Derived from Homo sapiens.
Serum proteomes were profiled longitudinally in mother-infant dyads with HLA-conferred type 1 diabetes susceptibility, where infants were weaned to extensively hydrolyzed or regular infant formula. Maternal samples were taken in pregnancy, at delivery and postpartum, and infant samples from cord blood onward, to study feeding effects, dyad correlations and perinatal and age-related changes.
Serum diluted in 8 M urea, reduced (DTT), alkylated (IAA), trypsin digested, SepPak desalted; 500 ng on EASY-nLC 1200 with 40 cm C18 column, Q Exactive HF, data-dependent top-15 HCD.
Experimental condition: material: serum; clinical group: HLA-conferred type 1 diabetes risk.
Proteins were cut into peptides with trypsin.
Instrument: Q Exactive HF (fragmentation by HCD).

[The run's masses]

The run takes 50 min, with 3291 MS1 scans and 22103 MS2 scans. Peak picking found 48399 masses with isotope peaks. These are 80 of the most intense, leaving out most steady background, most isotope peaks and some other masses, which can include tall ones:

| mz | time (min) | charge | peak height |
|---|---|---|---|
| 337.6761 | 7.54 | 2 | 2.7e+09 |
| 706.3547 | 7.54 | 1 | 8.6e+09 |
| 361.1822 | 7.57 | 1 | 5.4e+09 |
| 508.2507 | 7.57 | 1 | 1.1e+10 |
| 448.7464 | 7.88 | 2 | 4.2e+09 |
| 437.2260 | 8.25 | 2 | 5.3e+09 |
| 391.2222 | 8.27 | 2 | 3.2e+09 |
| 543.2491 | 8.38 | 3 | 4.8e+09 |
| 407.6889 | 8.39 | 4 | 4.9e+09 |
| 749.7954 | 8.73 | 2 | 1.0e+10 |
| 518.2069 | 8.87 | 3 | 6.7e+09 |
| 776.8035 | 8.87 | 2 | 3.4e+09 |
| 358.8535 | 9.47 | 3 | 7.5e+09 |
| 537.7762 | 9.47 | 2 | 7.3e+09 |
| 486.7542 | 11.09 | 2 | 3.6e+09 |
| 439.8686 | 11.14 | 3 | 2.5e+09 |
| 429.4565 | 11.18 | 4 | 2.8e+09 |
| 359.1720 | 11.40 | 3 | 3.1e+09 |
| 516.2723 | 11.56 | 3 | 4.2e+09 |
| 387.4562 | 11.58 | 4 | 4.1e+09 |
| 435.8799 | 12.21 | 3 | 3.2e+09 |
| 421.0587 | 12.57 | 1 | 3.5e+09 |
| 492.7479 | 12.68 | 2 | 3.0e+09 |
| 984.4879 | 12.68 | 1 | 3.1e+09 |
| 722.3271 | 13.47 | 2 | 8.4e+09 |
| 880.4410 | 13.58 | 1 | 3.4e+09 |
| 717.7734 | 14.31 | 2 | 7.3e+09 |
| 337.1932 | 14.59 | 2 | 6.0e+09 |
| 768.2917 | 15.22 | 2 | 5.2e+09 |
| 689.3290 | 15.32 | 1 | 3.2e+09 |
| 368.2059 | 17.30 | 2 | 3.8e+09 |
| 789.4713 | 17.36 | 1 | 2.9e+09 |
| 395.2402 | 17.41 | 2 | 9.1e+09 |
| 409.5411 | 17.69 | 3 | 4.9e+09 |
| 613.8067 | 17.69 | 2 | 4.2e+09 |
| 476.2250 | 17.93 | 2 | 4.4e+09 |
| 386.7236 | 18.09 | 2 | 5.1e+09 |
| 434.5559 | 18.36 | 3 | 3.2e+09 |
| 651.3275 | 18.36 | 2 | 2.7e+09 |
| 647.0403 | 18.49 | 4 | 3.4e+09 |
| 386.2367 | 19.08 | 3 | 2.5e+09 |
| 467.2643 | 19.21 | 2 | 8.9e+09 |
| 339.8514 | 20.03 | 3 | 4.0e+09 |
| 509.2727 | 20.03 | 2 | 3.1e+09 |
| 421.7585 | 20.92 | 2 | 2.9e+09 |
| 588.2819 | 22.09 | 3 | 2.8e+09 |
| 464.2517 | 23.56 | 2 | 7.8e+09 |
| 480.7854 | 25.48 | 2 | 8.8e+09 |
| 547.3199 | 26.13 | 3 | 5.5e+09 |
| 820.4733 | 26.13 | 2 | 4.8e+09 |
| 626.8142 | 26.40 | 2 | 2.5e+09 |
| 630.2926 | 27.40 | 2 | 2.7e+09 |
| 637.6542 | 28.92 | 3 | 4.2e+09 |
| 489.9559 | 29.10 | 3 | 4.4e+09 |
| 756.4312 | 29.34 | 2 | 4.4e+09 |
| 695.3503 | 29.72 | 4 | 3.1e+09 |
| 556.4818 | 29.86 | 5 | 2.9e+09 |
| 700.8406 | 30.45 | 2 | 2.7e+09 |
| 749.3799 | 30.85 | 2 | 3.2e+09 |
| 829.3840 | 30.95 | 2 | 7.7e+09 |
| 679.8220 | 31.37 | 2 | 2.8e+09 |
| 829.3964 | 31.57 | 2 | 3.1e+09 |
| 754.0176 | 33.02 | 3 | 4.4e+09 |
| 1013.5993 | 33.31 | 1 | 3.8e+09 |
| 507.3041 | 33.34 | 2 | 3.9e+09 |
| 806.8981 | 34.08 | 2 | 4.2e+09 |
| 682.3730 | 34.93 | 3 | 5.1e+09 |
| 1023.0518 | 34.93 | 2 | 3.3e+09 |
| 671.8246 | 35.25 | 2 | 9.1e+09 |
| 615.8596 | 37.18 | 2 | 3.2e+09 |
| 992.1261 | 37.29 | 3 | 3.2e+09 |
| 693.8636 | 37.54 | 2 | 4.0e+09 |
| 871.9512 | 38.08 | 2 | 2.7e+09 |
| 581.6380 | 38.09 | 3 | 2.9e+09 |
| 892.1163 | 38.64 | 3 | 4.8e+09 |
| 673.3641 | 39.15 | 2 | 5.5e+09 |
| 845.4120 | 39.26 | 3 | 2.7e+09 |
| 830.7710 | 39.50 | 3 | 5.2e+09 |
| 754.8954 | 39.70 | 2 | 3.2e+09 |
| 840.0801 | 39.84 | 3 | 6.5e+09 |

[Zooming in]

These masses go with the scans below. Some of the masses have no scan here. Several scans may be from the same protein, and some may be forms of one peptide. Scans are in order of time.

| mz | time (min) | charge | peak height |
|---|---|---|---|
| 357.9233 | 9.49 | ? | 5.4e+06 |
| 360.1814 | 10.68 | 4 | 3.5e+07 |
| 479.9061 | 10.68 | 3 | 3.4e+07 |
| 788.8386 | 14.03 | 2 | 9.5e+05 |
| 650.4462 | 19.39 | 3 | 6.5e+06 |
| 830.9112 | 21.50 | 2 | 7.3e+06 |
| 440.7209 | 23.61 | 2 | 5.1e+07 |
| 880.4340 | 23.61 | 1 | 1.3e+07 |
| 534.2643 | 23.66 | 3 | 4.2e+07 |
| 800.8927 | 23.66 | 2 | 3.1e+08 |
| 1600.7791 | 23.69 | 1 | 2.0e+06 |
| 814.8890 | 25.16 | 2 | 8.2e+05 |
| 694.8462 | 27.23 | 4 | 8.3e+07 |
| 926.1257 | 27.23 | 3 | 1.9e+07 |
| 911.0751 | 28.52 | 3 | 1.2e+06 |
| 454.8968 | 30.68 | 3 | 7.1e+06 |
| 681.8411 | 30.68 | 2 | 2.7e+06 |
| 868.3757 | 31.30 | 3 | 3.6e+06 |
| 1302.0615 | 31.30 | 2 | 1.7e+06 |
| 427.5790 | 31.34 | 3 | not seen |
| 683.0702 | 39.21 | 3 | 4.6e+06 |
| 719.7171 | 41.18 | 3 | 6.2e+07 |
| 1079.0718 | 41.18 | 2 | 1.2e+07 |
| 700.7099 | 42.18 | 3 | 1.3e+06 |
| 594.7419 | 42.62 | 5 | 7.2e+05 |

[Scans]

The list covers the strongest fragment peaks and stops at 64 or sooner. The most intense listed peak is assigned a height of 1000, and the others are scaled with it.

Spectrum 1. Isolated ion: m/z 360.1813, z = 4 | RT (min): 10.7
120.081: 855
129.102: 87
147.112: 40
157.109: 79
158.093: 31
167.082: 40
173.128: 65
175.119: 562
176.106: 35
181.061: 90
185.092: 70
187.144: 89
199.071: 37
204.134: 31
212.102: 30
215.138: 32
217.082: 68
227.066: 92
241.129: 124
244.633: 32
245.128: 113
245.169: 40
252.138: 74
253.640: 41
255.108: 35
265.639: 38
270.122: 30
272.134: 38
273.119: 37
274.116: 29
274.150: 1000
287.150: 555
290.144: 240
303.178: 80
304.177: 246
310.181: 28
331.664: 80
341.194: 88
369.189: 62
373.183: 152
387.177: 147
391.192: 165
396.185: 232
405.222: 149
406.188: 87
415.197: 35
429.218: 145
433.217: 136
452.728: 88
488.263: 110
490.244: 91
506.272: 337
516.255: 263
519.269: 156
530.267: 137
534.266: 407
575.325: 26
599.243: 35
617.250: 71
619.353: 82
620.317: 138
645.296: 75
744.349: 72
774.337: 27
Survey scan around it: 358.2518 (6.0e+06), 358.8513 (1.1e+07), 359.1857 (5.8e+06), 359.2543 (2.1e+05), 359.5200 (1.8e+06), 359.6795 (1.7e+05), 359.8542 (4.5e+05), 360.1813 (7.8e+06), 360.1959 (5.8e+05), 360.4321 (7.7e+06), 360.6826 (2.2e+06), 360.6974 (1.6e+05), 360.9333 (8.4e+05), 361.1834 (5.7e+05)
Matched peaks:
mz,ion
274.15,y4^2
120.08,imm. F
175.12,y1
287.15,b2-17
534.27,b4
506.27,a4
516.26,b4-18
304.18,b2
290.14,y2
396.19,y6^2
373.18,internal DTR
405.22,a3
387.18,y6-18^2
429.22,y3-17
530.27,y4-17
433.22,b3
187.14,internal TL-28
452.73,y7^2
331.66,y5^2
157.11,y1-18
645.30,y5-17
217.08,internal DT
265.64,y4-17^2
272.13,y2-18
199.07,internal DT-18
273.12,y2-17
215.14,internal TL
158.09,y1-17
774.34,y6-17
Putative IDs:
1) FRETLEDTRDR (confidence 99%)
Source protein: Apolipoprotein B-100 (APOB, P04114)

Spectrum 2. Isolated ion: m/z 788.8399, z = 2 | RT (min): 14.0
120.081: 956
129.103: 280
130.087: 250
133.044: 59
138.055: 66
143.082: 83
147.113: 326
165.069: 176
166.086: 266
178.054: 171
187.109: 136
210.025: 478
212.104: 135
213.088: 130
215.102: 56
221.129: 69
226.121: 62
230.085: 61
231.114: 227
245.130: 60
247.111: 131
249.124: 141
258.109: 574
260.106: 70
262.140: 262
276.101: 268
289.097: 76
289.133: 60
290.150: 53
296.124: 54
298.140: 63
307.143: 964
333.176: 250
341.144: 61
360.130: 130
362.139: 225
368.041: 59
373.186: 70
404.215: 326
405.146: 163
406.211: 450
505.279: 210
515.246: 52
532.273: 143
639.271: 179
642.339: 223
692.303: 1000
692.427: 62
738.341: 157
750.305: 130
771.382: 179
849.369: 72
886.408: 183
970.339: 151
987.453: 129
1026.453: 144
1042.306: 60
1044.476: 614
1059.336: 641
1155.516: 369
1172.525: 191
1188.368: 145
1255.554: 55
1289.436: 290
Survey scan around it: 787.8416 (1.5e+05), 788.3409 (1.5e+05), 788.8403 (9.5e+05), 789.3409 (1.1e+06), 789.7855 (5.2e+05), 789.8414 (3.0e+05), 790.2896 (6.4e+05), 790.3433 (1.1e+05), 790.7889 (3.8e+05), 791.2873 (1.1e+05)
Matched peaks:
mz,ion
307.14,y2
1044.48,y9
258.11,b2
406.21,y3
1155.52,y10-17
147.11,y1
129.10,y1-18
130.09,y1-17
642.34,y5
505.28,y4
1172.53,y10
886.41,y7
771.38,y6
405.15,b3
987.45,y8
341.14,b3-64
289.13,y2-18
133.04,imm. C(cam)
Putative IDs:
1) (+43.01)-DVM(+15.99)QGTDEHVVC(+57.02)K (confidence 80%)
Source protein: Immunoglobulin heavy constant mu (IGHM, P01871), if the peptide is right

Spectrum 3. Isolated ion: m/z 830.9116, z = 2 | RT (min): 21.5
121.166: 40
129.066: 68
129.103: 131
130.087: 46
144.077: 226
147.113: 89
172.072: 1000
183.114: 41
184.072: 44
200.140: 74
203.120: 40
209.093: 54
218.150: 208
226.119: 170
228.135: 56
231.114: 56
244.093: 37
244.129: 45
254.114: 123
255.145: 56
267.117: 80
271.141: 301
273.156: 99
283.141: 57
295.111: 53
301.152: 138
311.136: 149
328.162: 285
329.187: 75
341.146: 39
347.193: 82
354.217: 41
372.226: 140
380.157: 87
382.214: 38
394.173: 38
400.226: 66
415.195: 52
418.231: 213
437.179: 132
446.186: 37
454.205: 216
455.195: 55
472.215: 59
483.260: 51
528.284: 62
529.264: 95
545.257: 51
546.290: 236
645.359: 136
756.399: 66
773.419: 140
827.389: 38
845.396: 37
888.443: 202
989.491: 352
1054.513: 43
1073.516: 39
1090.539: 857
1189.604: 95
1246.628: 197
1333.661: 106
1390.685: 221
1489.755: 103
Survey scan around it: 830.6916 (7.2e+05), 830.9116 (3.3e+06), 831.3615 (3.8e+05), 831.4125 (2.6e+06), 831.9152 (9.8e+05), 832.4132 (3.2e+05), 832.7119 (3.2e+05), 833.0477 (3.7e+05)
Matched peaks:
mz,ion
172.07,b1
1090.54,y10
989.49,y9
271.14,b2
328.16,b3
546.29,y5
144.08,a1
1390.69,y14
454.21,b5-18
418.23,y4
218.15,y2
888.44,y8
1246.63,y12
226.12,internal VGS-18
311.14,b3-17
773.42,y7
301.15,internal VGSG
645.36,y6
129.10,y1-18
254.11,b2-17
1333.66,y13
1489.76,y15
529.26,y5-17
1189.60,y11
147.11,y1
347.19,y3
200.14,y2-18
528.28,y5-18
472.22,b5
228.14,internal QV
415.20,b4
130.09,y1-17
244.13,internal VGS
1073.52,y10-17
446.19,internal TTDQ
244.09,internal DQ
Putative IDs:
1) (+43.01)-QVGSGVTTDQVQAEAK (confidence 90%)
Source protein: Immunoglobulin heavy constant mu (IGHM, P01871) (or a close relative)

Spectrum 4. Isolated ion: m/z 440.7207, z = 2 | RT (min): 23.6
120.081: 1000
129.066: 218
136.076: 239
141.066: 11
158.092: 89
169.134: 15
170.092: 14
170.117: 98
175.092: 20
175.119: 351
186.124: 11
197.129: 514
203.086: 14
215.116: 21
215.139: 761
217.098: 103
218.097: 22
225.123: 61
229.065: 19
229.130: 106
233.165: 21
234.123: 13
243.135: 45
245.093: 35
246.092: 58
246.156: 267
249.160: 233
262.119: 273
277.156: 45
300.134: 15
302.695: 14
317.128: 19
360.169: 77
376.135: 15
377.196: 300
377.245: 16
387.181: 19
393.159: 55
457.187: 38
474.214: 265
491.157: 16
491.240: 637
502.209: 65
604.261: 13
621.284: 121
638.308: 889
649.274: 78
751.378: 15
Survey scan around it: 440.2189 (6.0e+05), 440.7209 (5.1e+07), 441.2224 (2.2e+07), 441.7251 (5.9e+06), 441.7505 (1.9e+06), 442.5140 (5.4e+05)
Matched peaks:
mz,ion
120.08,imm. F
638.31,y5
215.14,a2
491.24,y4
175.12,y1
377.20,y3
262.12,internal FN
246.16,y2
474.21,y4-17
621.28,y5-17
229.13,y2-17
158.09,y1-17
360.17,y3-17
225.12,b2-18
246.09,internal NM
393.16,internal FNM
243.14,b2
218.10,internal NM-28
175.09,internal MA-28
317.13,internal NMA
203.09,internal MA
234.12,internal FN-28
Putative IDs:
1) EIFNMAR (confidence 99%)
Source protein: Apolipoprotein B-100 (APOB, P04114)

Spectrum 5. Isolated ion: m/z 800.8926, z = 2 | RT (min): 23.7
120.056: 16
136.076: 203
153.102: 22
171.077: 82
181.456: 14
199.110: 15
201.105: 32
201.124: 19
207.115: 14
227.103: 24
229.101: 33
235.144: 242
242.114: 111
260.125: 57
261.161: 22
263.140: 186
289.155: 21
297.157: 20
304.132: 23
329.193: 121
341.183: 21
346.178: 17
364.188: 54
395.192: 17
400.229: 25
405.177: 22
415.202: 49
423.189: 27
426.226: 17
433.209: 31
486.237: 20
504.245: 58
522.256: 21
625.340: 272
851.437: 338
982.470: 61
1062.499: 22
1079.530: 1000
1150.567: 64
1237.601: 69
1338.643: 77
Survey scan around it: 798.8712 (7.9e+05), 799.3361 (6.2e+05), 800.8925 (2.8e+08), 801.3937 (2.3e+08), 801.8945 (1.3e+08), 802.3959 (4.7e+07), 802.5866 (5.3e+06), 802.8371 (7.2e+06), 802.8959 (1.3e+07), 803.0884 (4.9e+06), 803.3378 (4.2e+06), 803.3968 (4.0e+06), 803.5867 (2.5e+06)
Matched peaks:
mz,ion
1079.53,y10
851.44,y8
625.34,y6
235.14,a2
136.08,imm. Y
263.14,b2
329.19,y3
242.11,internal TSA-18
1338.64,y13
1237.60,y12
1150.57,y11
982.47,y9
504.25,b5-18
260.13,internal TSA
364.19,b3
229.10,internal PM
201.11,internal PM-28
433.21,b4-18
400.23,y4
227.10,internal PE
1062.50,y10-17
522.26,b5
297.16,internal PQA
201.12,internal VT
426.23,y8^2
346.18,b3-18
Putative IDs:
1) YVTSAPMPEPQAPGR (confidence 99%)
Source protein: Immunoglobulin heavy constant mu (IGHM, P01871) (or a close relative)

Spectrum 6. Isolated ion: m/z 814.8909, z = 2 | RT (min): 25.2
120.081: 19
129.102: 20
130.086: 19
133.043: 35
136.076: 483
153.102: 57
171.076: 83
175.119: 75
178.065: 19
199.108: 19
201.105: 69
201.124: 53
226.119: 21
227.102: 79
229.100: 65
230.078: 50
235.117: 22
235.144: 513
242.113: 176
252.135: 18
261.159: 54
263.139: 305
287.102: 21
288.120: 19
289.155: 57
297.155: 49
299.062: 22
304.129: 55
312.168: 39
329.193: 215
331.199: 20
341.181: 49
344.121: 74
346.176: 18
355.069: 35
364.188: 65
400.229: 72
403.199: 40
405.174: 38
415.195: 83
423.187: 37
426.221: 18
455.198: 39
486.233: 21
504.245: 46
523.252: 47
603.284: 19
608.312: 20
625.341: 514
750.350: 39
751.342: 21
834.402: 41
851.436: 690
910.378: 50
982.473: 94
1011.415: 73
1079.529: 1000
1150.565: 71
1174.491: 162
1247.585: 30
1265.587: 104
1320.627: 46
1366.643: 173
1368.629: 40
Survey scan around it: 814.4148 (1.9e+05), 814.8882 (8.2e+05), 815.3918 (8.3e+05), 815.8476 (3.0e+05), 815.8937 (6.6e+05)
Relative to scan 5, the neutral mass is about 28.00 Da heavier. Shared peaks include that scan's y3, y4, y6, y8, y8^2, y9, y10 and y11. Shifted by that mass: that scan's y12 to 1265.59, y13 to 1366.64.
Matched peaks:
mz,ion
1079.53,y10
851.44,y8
625.34,y6
235.14,a2
136.08,imm. Y
263.14,b2
329.19,y3
1366.64,y13
1265.59,y12
982.47,y9
227.10,internal PE
175.12,y1
400.23,y4
1150.57,y11
201.11,internal PM-28
364.19,b3
229.10,internal PM
201.12,internal VT
297.16,internal PQA
523.25,internal PEPQA
834.40,y8-17
312.17,y3-17
455.20,internal PMPE
1247.59,y12-18
226.12,internal PQ
608.31,y6-17
199.11,internal PE-28
288.12,internal TS(+27.99)A
426.22,y8^2
346.18,b3-18
Putative IDs:
1) YVTS(+27.99)APMPEPQAPGR (confidence 90%)
Source protein: Immunoglobulin heavy constant mu (IGHM, P01871) (or a close relative)

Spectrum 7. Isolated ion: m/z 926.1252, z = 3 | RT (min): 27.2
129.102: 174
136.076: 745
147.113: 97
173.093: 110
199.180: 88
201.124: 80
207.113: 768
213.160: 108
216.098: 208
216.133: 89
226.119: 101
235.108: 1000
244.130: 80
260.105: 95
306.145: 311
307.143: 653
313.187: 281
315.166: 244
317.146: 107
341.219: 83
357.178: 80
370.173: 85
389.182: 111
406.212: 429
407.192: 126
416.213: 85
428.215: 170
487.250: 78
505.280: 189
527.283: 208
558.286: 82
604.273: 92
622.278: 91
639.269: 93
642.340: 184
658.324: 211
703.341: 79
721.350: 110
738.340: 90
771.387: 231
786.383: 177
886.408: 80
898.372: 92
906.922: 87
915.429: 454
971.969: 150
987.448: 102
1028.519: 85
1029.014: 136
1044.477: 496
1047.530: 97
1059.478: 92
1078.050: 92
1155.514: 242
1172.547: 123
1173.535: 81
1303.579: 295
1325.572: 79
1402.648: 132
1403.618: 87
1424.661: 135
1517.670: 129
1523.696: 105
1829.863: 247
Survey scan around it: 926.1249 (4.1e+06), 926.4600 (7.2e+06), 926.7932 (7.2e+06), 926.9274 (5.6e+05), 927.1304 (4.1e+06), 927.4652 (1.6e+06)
Matched peaks:
mz,ion
235.11,b2
207.11,a2
136.08,imm. Y
307.14,y2
1044.48,y9
915.43,y16^2
406.21,y3
306.15,b3
1303.58,y11
313.19,internal PSK
1829.86,y16
315.17,internal SQV
1155.51,y10-17
771.39,y6
658.32,internal PSKDVM
216.10,internal SQ
527.28,internal PSKDV
505.28,y4
642.34,y5
129.10,y1-18
428.22,internal PSKD
971.97,y17^2
1029.01,y18^2 isotope
1402.65,y12
1517.67,y13
407.19,b4
1172.55,y10
389.18,b4-18
173.09,internal AT
721.35,b7
213.16,internal VL
317.15,internal TSQ
987.45,y8
147.11,y1
260.11,internal MQ
604.27,b6-18
1078.05,y19^2
622.28,b6
216.13,internal SK
906.92,y16-17^2
1028.52,y18^2
416.21,internal TSQV
341.22,internal QVL
886.41,y7
244.13,internal KD
703.34,b7-18
Putative IDs:
1) YAATSQVLLPSKDVMQGTDEHVVC(+57.02)K (confidence 99%)
Source protein: Immunoglobulin heavy constant mu (IGHM, P01871)

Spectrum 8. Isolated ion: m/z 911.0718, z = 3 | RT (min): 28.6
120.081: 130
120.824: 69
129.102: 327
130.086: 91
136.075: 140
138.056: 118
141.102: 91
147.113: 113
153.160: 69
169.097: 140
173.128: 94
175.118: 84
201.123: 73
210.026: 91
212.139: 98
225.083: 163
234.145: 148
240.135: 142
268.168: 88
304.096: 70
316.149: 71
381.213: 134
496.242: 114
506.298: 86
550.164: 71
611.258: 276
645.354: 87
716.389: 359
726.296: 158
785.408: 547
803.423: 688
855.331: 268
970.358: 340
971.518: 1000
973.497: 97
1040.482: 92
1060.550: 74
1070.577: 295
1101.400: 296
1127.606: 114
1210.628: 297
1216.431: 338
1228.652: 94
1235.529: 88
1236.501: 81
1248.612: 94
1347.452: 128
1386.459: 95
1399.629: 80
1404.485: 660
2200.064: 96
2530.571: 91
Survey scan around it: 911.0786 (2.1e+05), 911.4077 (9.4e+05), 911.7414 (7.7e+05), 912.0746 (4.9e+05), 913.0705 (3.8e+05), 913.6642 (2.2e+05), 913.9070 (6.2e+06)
Matched peaks:
mz,ion
971.52,b11
803.42,b9
1404.49,y12
785.41,b9-18
716.39,b8
970.36,y8
1216.43,y10
129.10,y1-18
1210.63,b14-18
1101.40,y9
1070.58,b12
611.26,y5
855.33,y7
726.30,y6
234.15,y2
169.10,b2-17
381.21,y3
120.08,imm. F
1347.45,y11
496.24,y4
1127.61,b13
147.11,y1
1386.46,y12-18
173.13,internal IS-28
1228.65,b14
130.09,y1-17
141.10,b3-18^2
645.35,b7
201.12,internal IS
304.10,internal GMD
Putative IDs:
1) KGISTSAASPAVGTVGMDMDEDDDFSK (confidence 99%)
Source protein: Apolipoprotein B-100 (APOB, P04114)

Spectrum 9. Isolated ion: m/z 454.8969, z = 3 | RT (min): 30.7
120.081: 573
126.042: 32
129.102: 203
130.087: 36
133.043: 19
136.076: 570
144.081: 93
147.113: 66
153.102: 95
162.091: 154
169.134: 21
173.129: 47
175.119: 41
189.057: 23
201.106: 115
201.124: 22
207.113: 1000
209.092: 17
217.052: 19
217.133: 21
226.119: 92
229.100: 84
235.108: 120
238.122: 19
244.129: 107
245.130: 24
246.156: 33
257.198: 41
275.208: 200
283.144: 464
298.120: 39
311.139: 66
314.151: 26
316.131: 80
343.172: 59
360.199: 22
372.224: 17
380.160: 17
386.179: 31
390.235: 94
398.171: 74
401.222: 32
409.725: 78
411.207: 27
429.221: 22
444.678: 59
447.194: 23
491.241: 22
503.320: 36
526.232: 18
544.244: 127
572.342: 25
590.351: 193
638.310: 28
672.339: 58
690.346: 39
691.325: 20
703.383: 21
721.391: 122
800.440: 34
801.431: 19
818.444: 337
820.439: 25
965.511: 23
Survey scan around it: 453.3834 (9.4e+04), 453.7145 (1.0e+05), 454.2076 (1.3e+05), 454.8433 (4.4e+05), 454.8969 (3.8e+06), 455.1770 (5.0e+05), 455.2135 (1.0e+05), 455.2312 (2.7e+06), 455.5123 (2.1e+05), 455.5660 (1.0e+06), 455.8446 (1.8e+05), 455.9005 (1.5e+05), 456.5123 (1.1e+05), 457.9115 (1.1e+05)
Matched peaks:
mz,ion
207.11,a2
120.08,imm. F
136.08,imm. Y
283.14,internal FY-28
818.44,y7
129.10,y1-18
275.21,y2
590.35,y5
544.24,internal PMSID
721.39,y6
235.11,b2
201.11,internal PM-28
244.13,internal DK
390.24,y3
229.10,internal PM
316.13,internal PMS
409.73,y7^2
398.17,b3
311.14,internal FY
147.11,y1
672.34,internal PMSIDK
173.13,internal SI-28
257.20,y2-18
298.12,internal PMS-18
503.32,y4
130.09,y1-17
800.44,y7-18
572.34,y5-18
245.13,internal FP
447.19,internal MSID
965.51,y8
201.12,internal SI
703.38,y6-18
217.13,internal FP-28
380.16,b3-18
372.22,y3-18
Putative IDs:
1) SFYFPMSIDKK (confidence 99%)
Source protein: Coagulation factor XIII B chain (F13B, P05160)

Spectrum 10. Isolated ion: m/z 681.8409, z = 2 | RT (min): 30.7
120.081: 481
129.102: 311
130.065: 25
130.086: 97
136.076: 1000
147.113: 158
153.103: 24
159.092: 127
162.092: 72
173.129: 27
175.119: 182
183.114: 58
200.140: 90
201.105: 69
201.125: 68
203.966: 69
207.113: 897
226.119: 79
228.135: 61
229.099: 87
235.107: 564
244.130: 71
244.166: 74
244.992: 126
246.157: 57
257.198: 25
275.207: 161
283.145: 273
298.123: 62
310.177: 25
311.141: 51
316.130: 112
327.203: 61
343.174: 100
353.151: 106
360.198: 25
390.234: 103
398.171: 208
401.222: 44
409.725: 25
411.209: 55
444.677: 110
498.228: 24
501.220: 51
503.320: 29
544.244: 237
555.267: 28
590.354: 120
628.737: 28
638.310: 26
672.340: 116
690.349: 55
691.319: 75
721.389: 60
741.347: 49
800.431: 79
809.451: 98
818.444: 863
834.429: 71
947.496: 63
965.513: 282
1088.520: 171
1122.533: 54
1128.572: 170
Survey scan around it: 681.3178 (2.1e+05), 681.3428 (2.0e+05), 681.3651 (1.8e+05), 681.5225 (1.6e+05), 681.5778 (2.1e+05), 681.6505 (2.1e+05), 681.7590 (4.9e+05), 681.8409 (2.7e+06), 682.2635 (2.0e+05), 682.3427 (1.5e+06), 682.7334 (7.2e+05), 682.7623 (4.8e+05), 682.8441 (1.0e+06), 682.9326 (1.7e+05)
Same neutral mass as scan 9, at another charge and at about the same time. Shared peaks include scan 9's y2, y3, y4, y5, y6, y7, y7^2 and y8.
Matched peaks:
mz,ion
136.08,imm. Y
207.11,a2
818.44,y7
235.11,b2
120.08,imm. F
129.10,y1-18
965.51,y8
283.15,internal FY-28
544.24,internal PMSID
398.17,b3
1128.57,y9
275.21,y2
147.11,y1
590.35,y5
672.34,internal PMSIDK
316.13,internal PMS
390.23,y3
130.09,y1-17
229.10,internal PM
800.43,y7-18
244.13,internal DK
201.11,internal PM-28
201.13,internal SI
947.50,y8-18
298.12,internal PMS-18
721.39,y6
183.11,internal SI-18
311.14,internal FY
503.32,y4
173.13,internal SI-28
257.20,y2-18
409.73,y7^2
Putative IDs:
1) SFYFPMSIDKK (confidence 99%)
Source protein: Coagulation factor XIII B chain (F13B, P05160)

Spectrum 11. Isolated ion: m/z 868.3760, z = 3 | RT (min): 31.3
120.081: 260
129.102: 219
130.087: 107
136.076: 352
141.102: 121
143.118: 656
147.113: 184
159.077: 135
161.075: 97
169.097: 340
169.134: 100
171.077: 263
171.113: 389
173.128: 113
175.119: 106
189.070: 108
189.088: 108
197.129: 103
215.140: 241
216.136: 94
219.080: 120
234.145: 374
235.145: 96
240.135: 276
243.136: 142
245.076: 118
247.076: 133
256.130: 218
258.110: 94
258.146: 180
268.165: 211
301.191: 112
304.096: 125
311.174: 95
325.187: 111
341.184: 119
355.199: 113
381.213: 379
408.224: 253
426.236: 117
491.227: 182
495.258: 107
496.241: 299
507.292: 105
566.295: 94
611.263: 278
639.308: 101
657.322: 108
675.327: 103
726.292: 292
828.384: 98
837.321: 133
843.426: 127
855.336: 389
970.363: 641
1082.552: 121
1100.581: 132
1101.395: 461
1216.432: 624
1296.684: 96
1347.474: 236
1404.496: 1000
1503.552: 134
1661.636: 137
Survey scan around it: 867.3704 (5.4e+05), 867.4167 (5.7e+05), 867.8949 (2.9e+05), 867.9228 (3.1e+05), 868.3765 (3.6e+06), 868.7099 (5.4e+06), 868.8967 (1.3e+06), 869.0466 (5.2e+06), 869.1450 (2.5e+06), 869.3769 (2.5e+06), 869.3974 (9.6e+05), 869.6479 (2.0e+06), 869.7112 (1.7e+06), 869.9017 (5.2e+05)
Relative to scan 8, the neutral mass is about 128.09 Da lighter. The peaks in common include that scan's y5, y6, y7, y8, y9, y10, y11 and y12. Moved by the same mass: scan 8's b9 to 675.33 (b8 here), b11 to 843.43 (b10 here).
Matched peaks:
mz,ion
1404.50,y12
143.12,a2
970.36,y8
1216.43,y10
1101.40,y9
855.34,y7
171.11,b2
381.21,y3
234.15,y2
169.10,internal PA
496.24,y4
726.29,y6
611.26,y5
240.14,b3-18
171.08,internal ST-18
120.08,imm. F
1347.47,y11
129.10,y1-18
256.13,internal ASP
268.17,internal PAV
147.11,y1
258.15,b3
1661.64,y15
159.08,internal SA
1503.55,y13
837.32,y7-18
247.08,internal MD
843.43,b10
304.10,internal GMD
141.10,internal PA-28
1082.55,b13-18
219.08,internal MD-28
341.18,b4-18
245.08,internal DE
426.24,internal PAVGT
355.20,internal SPAV
325.19,internal PAVG
189.09,internal ST
657.32,b8-18
189.07,internal GM
130.09,y1-17
675.33,b8
161.08,internal GM-28
216.14,y2-18
Putative IDs:
1) GISTSAASPAVGTVGMDMDEDDDFSK (confidence 99%)
Source protein: Apolipoprotein B-100 (APOB, P04114)

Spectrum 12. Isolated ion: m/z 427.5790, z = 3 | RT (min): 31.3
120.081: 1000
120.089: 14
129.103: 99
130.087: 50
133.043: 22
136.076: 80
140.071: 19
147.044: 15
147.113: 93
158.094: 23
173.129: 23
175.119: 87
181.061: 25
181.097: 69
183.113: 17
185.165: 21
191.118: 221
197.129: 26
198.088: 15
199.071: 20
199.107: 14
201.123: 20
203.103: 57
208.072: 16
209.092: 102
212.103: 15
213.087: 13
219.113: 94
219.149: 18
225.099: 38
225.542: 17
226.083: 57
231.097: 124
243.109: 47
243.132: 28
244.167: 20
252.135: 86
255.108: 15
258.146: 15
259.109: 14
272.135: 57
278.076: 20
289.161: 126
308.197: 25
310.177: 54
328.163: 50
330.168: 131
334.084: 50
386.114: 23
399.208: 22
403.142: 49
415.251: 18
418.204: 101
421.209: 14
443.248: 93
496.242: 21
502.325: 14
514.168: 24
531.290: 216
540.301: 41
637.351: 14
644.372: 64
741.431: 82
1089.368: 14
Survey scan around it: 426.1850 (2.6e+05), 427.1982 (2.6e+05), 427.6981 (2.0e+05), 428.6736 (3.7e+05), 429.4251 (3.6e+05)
Matched peaks:
mz,ion
531.29,y4
330.17,b3
289.16,y2
231.10,b2
418.20,y3
443.25,b4
175.12,y1
741.43,y6
644.37,y5
203.10,a2
272.14,y2-17
540.30,b5
308.20,internal IPP
158.09,y1-17
415.25,a4
637.35,b6
213.09,b2-18
Putative IDs:
1) TEVIPPLIENR (confidence 99%)
Source protein: Apolipoprotein B-100 (APOB, P04114)

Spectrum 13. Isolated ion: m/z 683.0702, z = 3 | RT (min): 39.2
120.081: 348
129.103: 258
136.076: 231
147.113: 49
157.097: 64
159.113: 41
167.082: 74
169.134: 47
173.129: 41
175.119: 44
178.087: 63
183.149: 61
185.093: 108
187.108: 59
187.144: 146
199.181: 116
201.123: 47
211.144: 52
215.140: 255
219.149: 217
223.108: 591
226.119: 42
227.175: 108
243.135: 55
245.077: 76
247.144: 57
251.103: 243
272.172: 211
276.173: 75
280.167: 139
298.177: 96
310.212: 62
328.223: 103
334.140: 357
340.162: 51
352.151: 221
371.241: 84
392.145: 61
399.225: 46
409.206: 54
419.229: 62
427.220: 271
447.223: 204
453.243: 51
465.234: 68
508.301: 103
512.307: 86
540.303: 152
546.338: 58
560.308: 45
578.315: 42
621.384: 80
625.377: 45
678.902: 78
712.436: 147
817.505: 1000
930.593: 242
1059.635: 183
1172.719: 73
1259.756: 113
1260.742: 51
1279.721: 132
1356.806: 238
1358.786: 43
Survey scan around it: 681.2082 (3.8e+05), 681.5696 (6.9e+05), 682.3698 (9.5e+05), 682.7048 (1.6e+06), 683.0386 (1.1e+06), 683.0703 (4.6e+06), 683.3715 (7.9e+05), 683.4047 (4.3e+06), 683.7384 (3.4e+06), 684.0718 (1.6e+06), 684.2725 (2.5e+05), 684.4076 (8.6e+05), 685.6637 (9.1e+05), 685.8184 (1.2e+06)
Matched peaks:
mz,ion
817.51,y7
223.11,a2
334.14,b3-18
427.22,internal PSLE
215.14,internal TL
251.10,b2
930.59,y8
1356.81,y12
136.08,imm. Y
352.15,b3
272.17,y2
447.22,b4-18
1059.64,y9
540.30,internal PSLEL
187.14,internal TL-28
280.17,internal LPS-18
199.18,internal LI-28
1259.76,y11
185.09,internal PS
227.18,internal LI
508.30,y4
328.22,internal TLI
298.18,internal LPS
371.24,y3
621.38,y5
678.90,y12^2
167.08,internal PS-18
1172.72,y10
465.23,b4
157.10,internal PS-28
310.21,internal LPV
183.15,internal LP-28
546.34,internal PVLHV
243.14,internal LE
211.14,internal LP
201.12,internal SL
560.31,b5-18
175.12,y1
578.32,b5
173.13,internal SL-28
Putative IDs:
1) SYTLILPSLELPVLHVPR (confidence 99%)
Source protein: Apolipoprotein B-100 (APOB, P04114)

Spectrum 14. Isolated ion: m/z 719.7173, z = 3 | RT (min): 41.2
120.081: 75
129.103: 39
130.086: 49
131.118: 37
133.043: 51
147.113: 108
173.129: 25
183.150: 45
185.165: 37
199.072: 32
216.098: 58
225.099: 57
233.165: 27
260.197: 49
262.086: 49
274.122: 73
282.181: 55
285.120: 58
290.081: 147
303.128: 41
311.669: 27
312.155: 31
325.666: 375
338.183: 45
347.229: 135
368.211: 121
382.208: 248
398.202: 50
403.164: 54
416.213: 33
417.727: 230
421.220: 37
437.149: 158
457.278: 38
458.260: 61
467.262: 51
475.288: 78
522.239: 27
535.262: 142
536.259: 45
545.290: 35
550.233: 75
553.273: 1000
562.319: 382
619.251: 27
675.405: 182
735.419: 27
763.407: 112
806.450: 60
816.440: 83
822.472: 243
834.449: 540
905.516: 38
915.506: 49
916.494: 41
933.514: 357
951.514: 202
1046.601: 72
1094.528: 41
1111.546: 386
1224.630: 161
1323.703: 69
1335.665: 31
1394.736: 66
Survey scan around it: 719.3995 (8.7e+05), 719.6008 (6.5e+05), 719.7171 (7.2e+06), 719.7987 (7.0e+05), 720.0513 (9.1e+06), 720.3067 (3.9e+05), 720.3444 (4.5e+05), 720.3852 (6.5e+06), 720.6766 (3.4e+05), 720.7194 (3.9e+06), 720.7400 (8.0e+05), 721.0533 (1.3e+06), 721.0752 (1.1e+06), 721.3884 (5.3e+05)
Matched peaks:
mz,ion
553.27,b5
834.45,b8
1111.55,y9
562.32,y5
325.67,b6^2
933.51,b9
382.21,b7^2
822.47,y7
417.73,b8^2
951.51,y8
675.41,y6
1224.63,y10
437.15,internal C(+57.02)EF
290.08,internal C(+57.02)E
535.26,b5-18
347.23,y3
763.41,b7
147.11,y1
816.44,b8-18
475.29,y4
550.23,internal LC(+57.02)EF
120.08,imm. F
274.12,internal LC(+57.02)
1046.60,b10
1323.70,y11
1394.74,y12
458.26,y4-17
806.45,a8
216.10,internal TN
285.12,internal SQS-18
225.10,b2
282.18,internal PLA
403.16,internal LC(+57.02)E
467.26,b9^2
133.04,imm. C(cam)
130.09,y1-17
262.09,internal C(+57.02)E-28
260.20,y2
915.51,b9-18
338.18,b3
1094.53,y9-17
303.13,internal SQS
916.49,b9-17
129.10,y1-18
905.52,a9
457.28,y4-18
421.22,b4-18
545.29,y5-17
416.21,internal SITN
1335.67,b12
735.42,a7
Putative IDs:
1) HSITNPLAVLC(+57.02)EFISQSIK (confidence 99%)
Source protein: Apolipoprotein B-100 (APOB, P04114)

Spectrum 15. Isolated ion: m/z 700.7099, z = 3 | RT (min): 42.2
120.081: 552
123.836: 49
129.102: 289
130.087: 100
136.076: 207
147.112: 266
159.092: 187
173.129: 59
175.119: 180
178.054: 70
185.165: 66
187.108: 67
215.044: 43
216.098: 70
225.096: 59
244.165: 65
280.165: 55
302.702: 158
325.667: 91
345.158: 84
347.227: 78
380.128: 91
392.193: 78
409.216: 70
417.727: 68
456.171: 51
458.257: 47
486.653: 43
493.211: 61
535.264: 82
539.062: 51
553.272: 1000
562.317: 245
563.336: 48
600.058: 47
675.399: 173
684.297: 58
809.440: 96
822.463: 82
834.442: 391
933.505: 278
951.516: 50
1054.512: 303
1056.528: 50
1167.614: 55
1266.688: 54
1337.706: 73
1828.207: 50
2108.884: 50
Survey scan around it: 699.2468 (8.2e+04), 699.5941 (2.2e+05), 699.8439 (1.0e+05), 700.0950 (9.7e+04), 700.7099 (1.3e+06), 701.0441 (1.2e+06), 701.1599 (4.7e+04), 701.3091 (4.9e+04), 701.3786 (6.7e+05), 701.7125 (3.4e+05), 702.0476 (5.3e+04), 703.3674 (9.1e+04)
Against scan 14, this peptide measures about 57.02 Da lighter. Shared peaks include scan 14's b8^2, b9, y1, y3, y5, y6, y7 and y8. Moved by the same mass: that scan's y9 to 1054.51, y10 to 1167.61, y11 to 1266.69, y12 to 1337.71.
Matched peaks:
mz,ion
553.27,b5
120.08,imm. F
834.44,b8
1054.51,y9
129.10,y1-18
933.51,b9
147.11,y1
562.32,y5
675.40,y6
130.09,y1-17
325.67,b6^2
380.13,internal CEF
822.46,y7
535.26,b5-18
347.23,y3
1337.71,y12
409.22,b8-17^2
216.10,internal TN
417.73,b8^2
493.21,internal LCEF
225.10,b2
1167.61,y10
1266.69,y11
951.52,y8
458.26,y4-17
Putative IDs:
1) HSITNPLAVLCEFISQSIK (confidence 99%)
Source protein: Apolipoprotein B-100 (APOB, P04114)

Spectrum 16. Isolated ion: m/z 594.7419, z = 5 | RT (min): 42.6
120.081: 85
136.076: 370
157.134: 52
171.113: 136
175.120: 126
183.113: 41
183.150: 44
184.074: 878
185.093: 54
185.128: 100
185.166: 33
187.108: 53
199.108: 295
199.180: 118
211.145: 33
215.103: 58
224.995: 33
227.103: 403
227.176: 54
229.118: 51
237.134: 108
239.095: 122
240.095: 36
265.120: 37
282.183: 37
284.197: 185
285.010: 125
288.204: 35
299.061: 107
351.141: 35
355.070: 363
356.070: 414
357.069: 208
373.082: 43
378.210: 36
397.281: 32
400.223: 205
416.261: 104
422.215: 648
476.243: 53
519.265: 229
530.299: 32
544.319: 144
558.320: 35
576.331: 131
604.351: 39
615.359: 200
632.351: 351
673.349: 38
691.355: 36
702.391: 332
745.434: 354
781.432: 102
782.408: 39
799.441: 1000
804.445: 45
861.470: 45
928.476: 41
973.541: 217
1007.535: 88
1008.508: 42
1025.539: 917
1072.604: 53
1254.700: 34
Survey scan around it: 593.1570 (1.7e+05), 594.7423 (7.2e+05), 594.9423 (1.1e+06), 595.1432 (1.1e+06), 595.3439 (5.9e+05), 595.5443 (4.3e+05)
Matched peaks:
mz,ion
799.44,y7
1025.54,y9
422.22,b4
227.10,internal PE
136.08,imm. Y
745.43,b7
632.35,b6
702.39,y6
199.11,internal PE-28
519.27,b5
973.54,b9
400.22,y7^2
615.36,y5
284.20,internal LVA
544.32,y4
171.11,internal VA
175.12,y1
199.18,internal LL-28
237.13,b2
416.26,y3
781.43,y7-18
185.13,internal AL
1007.54,y9-18
215.10,internal DV
227.18,internal LL
185.09,internal PS
187.11,internal DV-28
1072.60,b10
157.13,internal AL-28
229.12,internal ID
183.15,internal PL-28
1008.51,y9-17
928.48,y8
604.35,a6
782.41,y7-17
265.12,internal TY
288.20,y2
1254.70,b12-18
211.15,internal PL
397.28,internal LVAL
Putative IDs:
1) VHANPLLIDVVTYLVALIPEPSAQQLR (confidence 99%)
Source protein: Apolipoprotein B-100 (APOB, P04114)

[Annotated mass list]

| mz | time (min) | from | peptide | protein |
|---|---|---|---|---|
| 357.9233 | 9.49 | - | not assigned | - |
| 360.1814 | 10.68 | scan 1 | FRETLEDTRDR | APOB |
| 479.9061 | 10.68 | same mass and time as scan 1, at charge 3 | FRETLEDTRDR | APOB |
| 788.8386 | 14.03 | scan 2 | (+43.01)-DVM(+15.99)QGTDEHVVC(+57.02)K (uncertain) | IGHM, if the peptide is right |
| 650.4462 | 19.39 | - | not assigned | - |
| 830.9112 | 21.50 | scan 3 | (+43.01)-QVGSGVTTDQVQAEAK | IGHM (or a close relative) |
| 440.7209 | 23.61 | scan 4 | EIFNMAR | APOB |
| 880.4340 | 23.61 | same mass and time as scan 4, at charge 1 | EIFNMAR | APOB |
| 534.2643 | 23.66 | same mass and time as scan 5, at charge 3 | YVTSAPMPEPQAPGR | IGHM (or a close relative) |
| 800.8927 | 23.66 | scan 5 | YVTSAPMPEPQAPGR | IGHM (or a close relative) |
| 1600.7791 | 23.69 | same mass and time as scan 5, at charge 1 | YVTSAPMPEPQAPGR | IGHM (or a close relative) |
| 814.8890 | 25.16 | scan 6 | YVTS(+27.99)APMPEPQAPGR | IGHM (or a close relative) |
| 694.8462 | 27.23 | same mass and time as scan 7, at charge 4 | YAATSQVLLPSKDVMQGTDEHVVC(+57.02)K | IGHM |
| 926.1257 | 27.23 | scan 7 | YAATSQVLLPSKDVMQGTDEHVVC(+57.02)K | IGHM |
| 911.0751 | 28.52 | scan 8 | KGISTSAASPAVGTVGMDMDEDDDFSK | APOB |
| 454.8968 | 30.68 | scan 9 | SFYFPMSIDKK | F13B |
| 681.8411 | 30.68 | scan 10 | SFYFPMSIDKK | F13B |
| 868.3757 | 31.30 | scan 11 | GISTSAASPAVGTVGMDMDEDDDFSK | APOB |
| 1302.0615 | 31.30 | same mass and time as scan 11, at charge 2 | GISTSAASPAVGTVGMDMDEDDDFSK | APOB |
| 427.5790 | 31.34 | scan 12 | TEVIPPLIENR | APOB |
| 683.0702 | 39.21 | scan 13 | SYTLILPSLELPVLHVPR | APOB |
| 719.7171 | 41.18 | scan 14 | HSITNPLAVLC(+57.02)EFISQSIK | APOB |
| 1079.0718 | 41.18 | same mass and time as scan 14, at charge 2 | HSITNPLAVLC(+57.02)EFISQSIK | APOB |
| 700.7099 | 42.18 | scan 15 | HSITNPLAVLCEFISQSIK | APOB |
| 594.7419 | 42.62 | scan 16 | VHANPLLIDVVTYLVALIPEPSAQQLR | APOB |

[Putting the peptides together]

- Scans 1, 4, 8, 11, 12, 13, 14, 15 and 16: 8 peptides of Apolipoprotein B-100 (APOB, P04114). These scans cover residues 401-434, 950-960, 2512-2522, 3184-3202, 3294-3311 and 3995-4021 of its 4563 residues.
- Scans 3, 5, 6 and 7: 3 peptides of Immunoglobulin heavy constant mu (IGHM, P01871). These scans cover residues 65-89, 154-169 and 377-391 of its 474 residues. 2 of the peptides could also come from a close relative. Scan 2 may belong here too.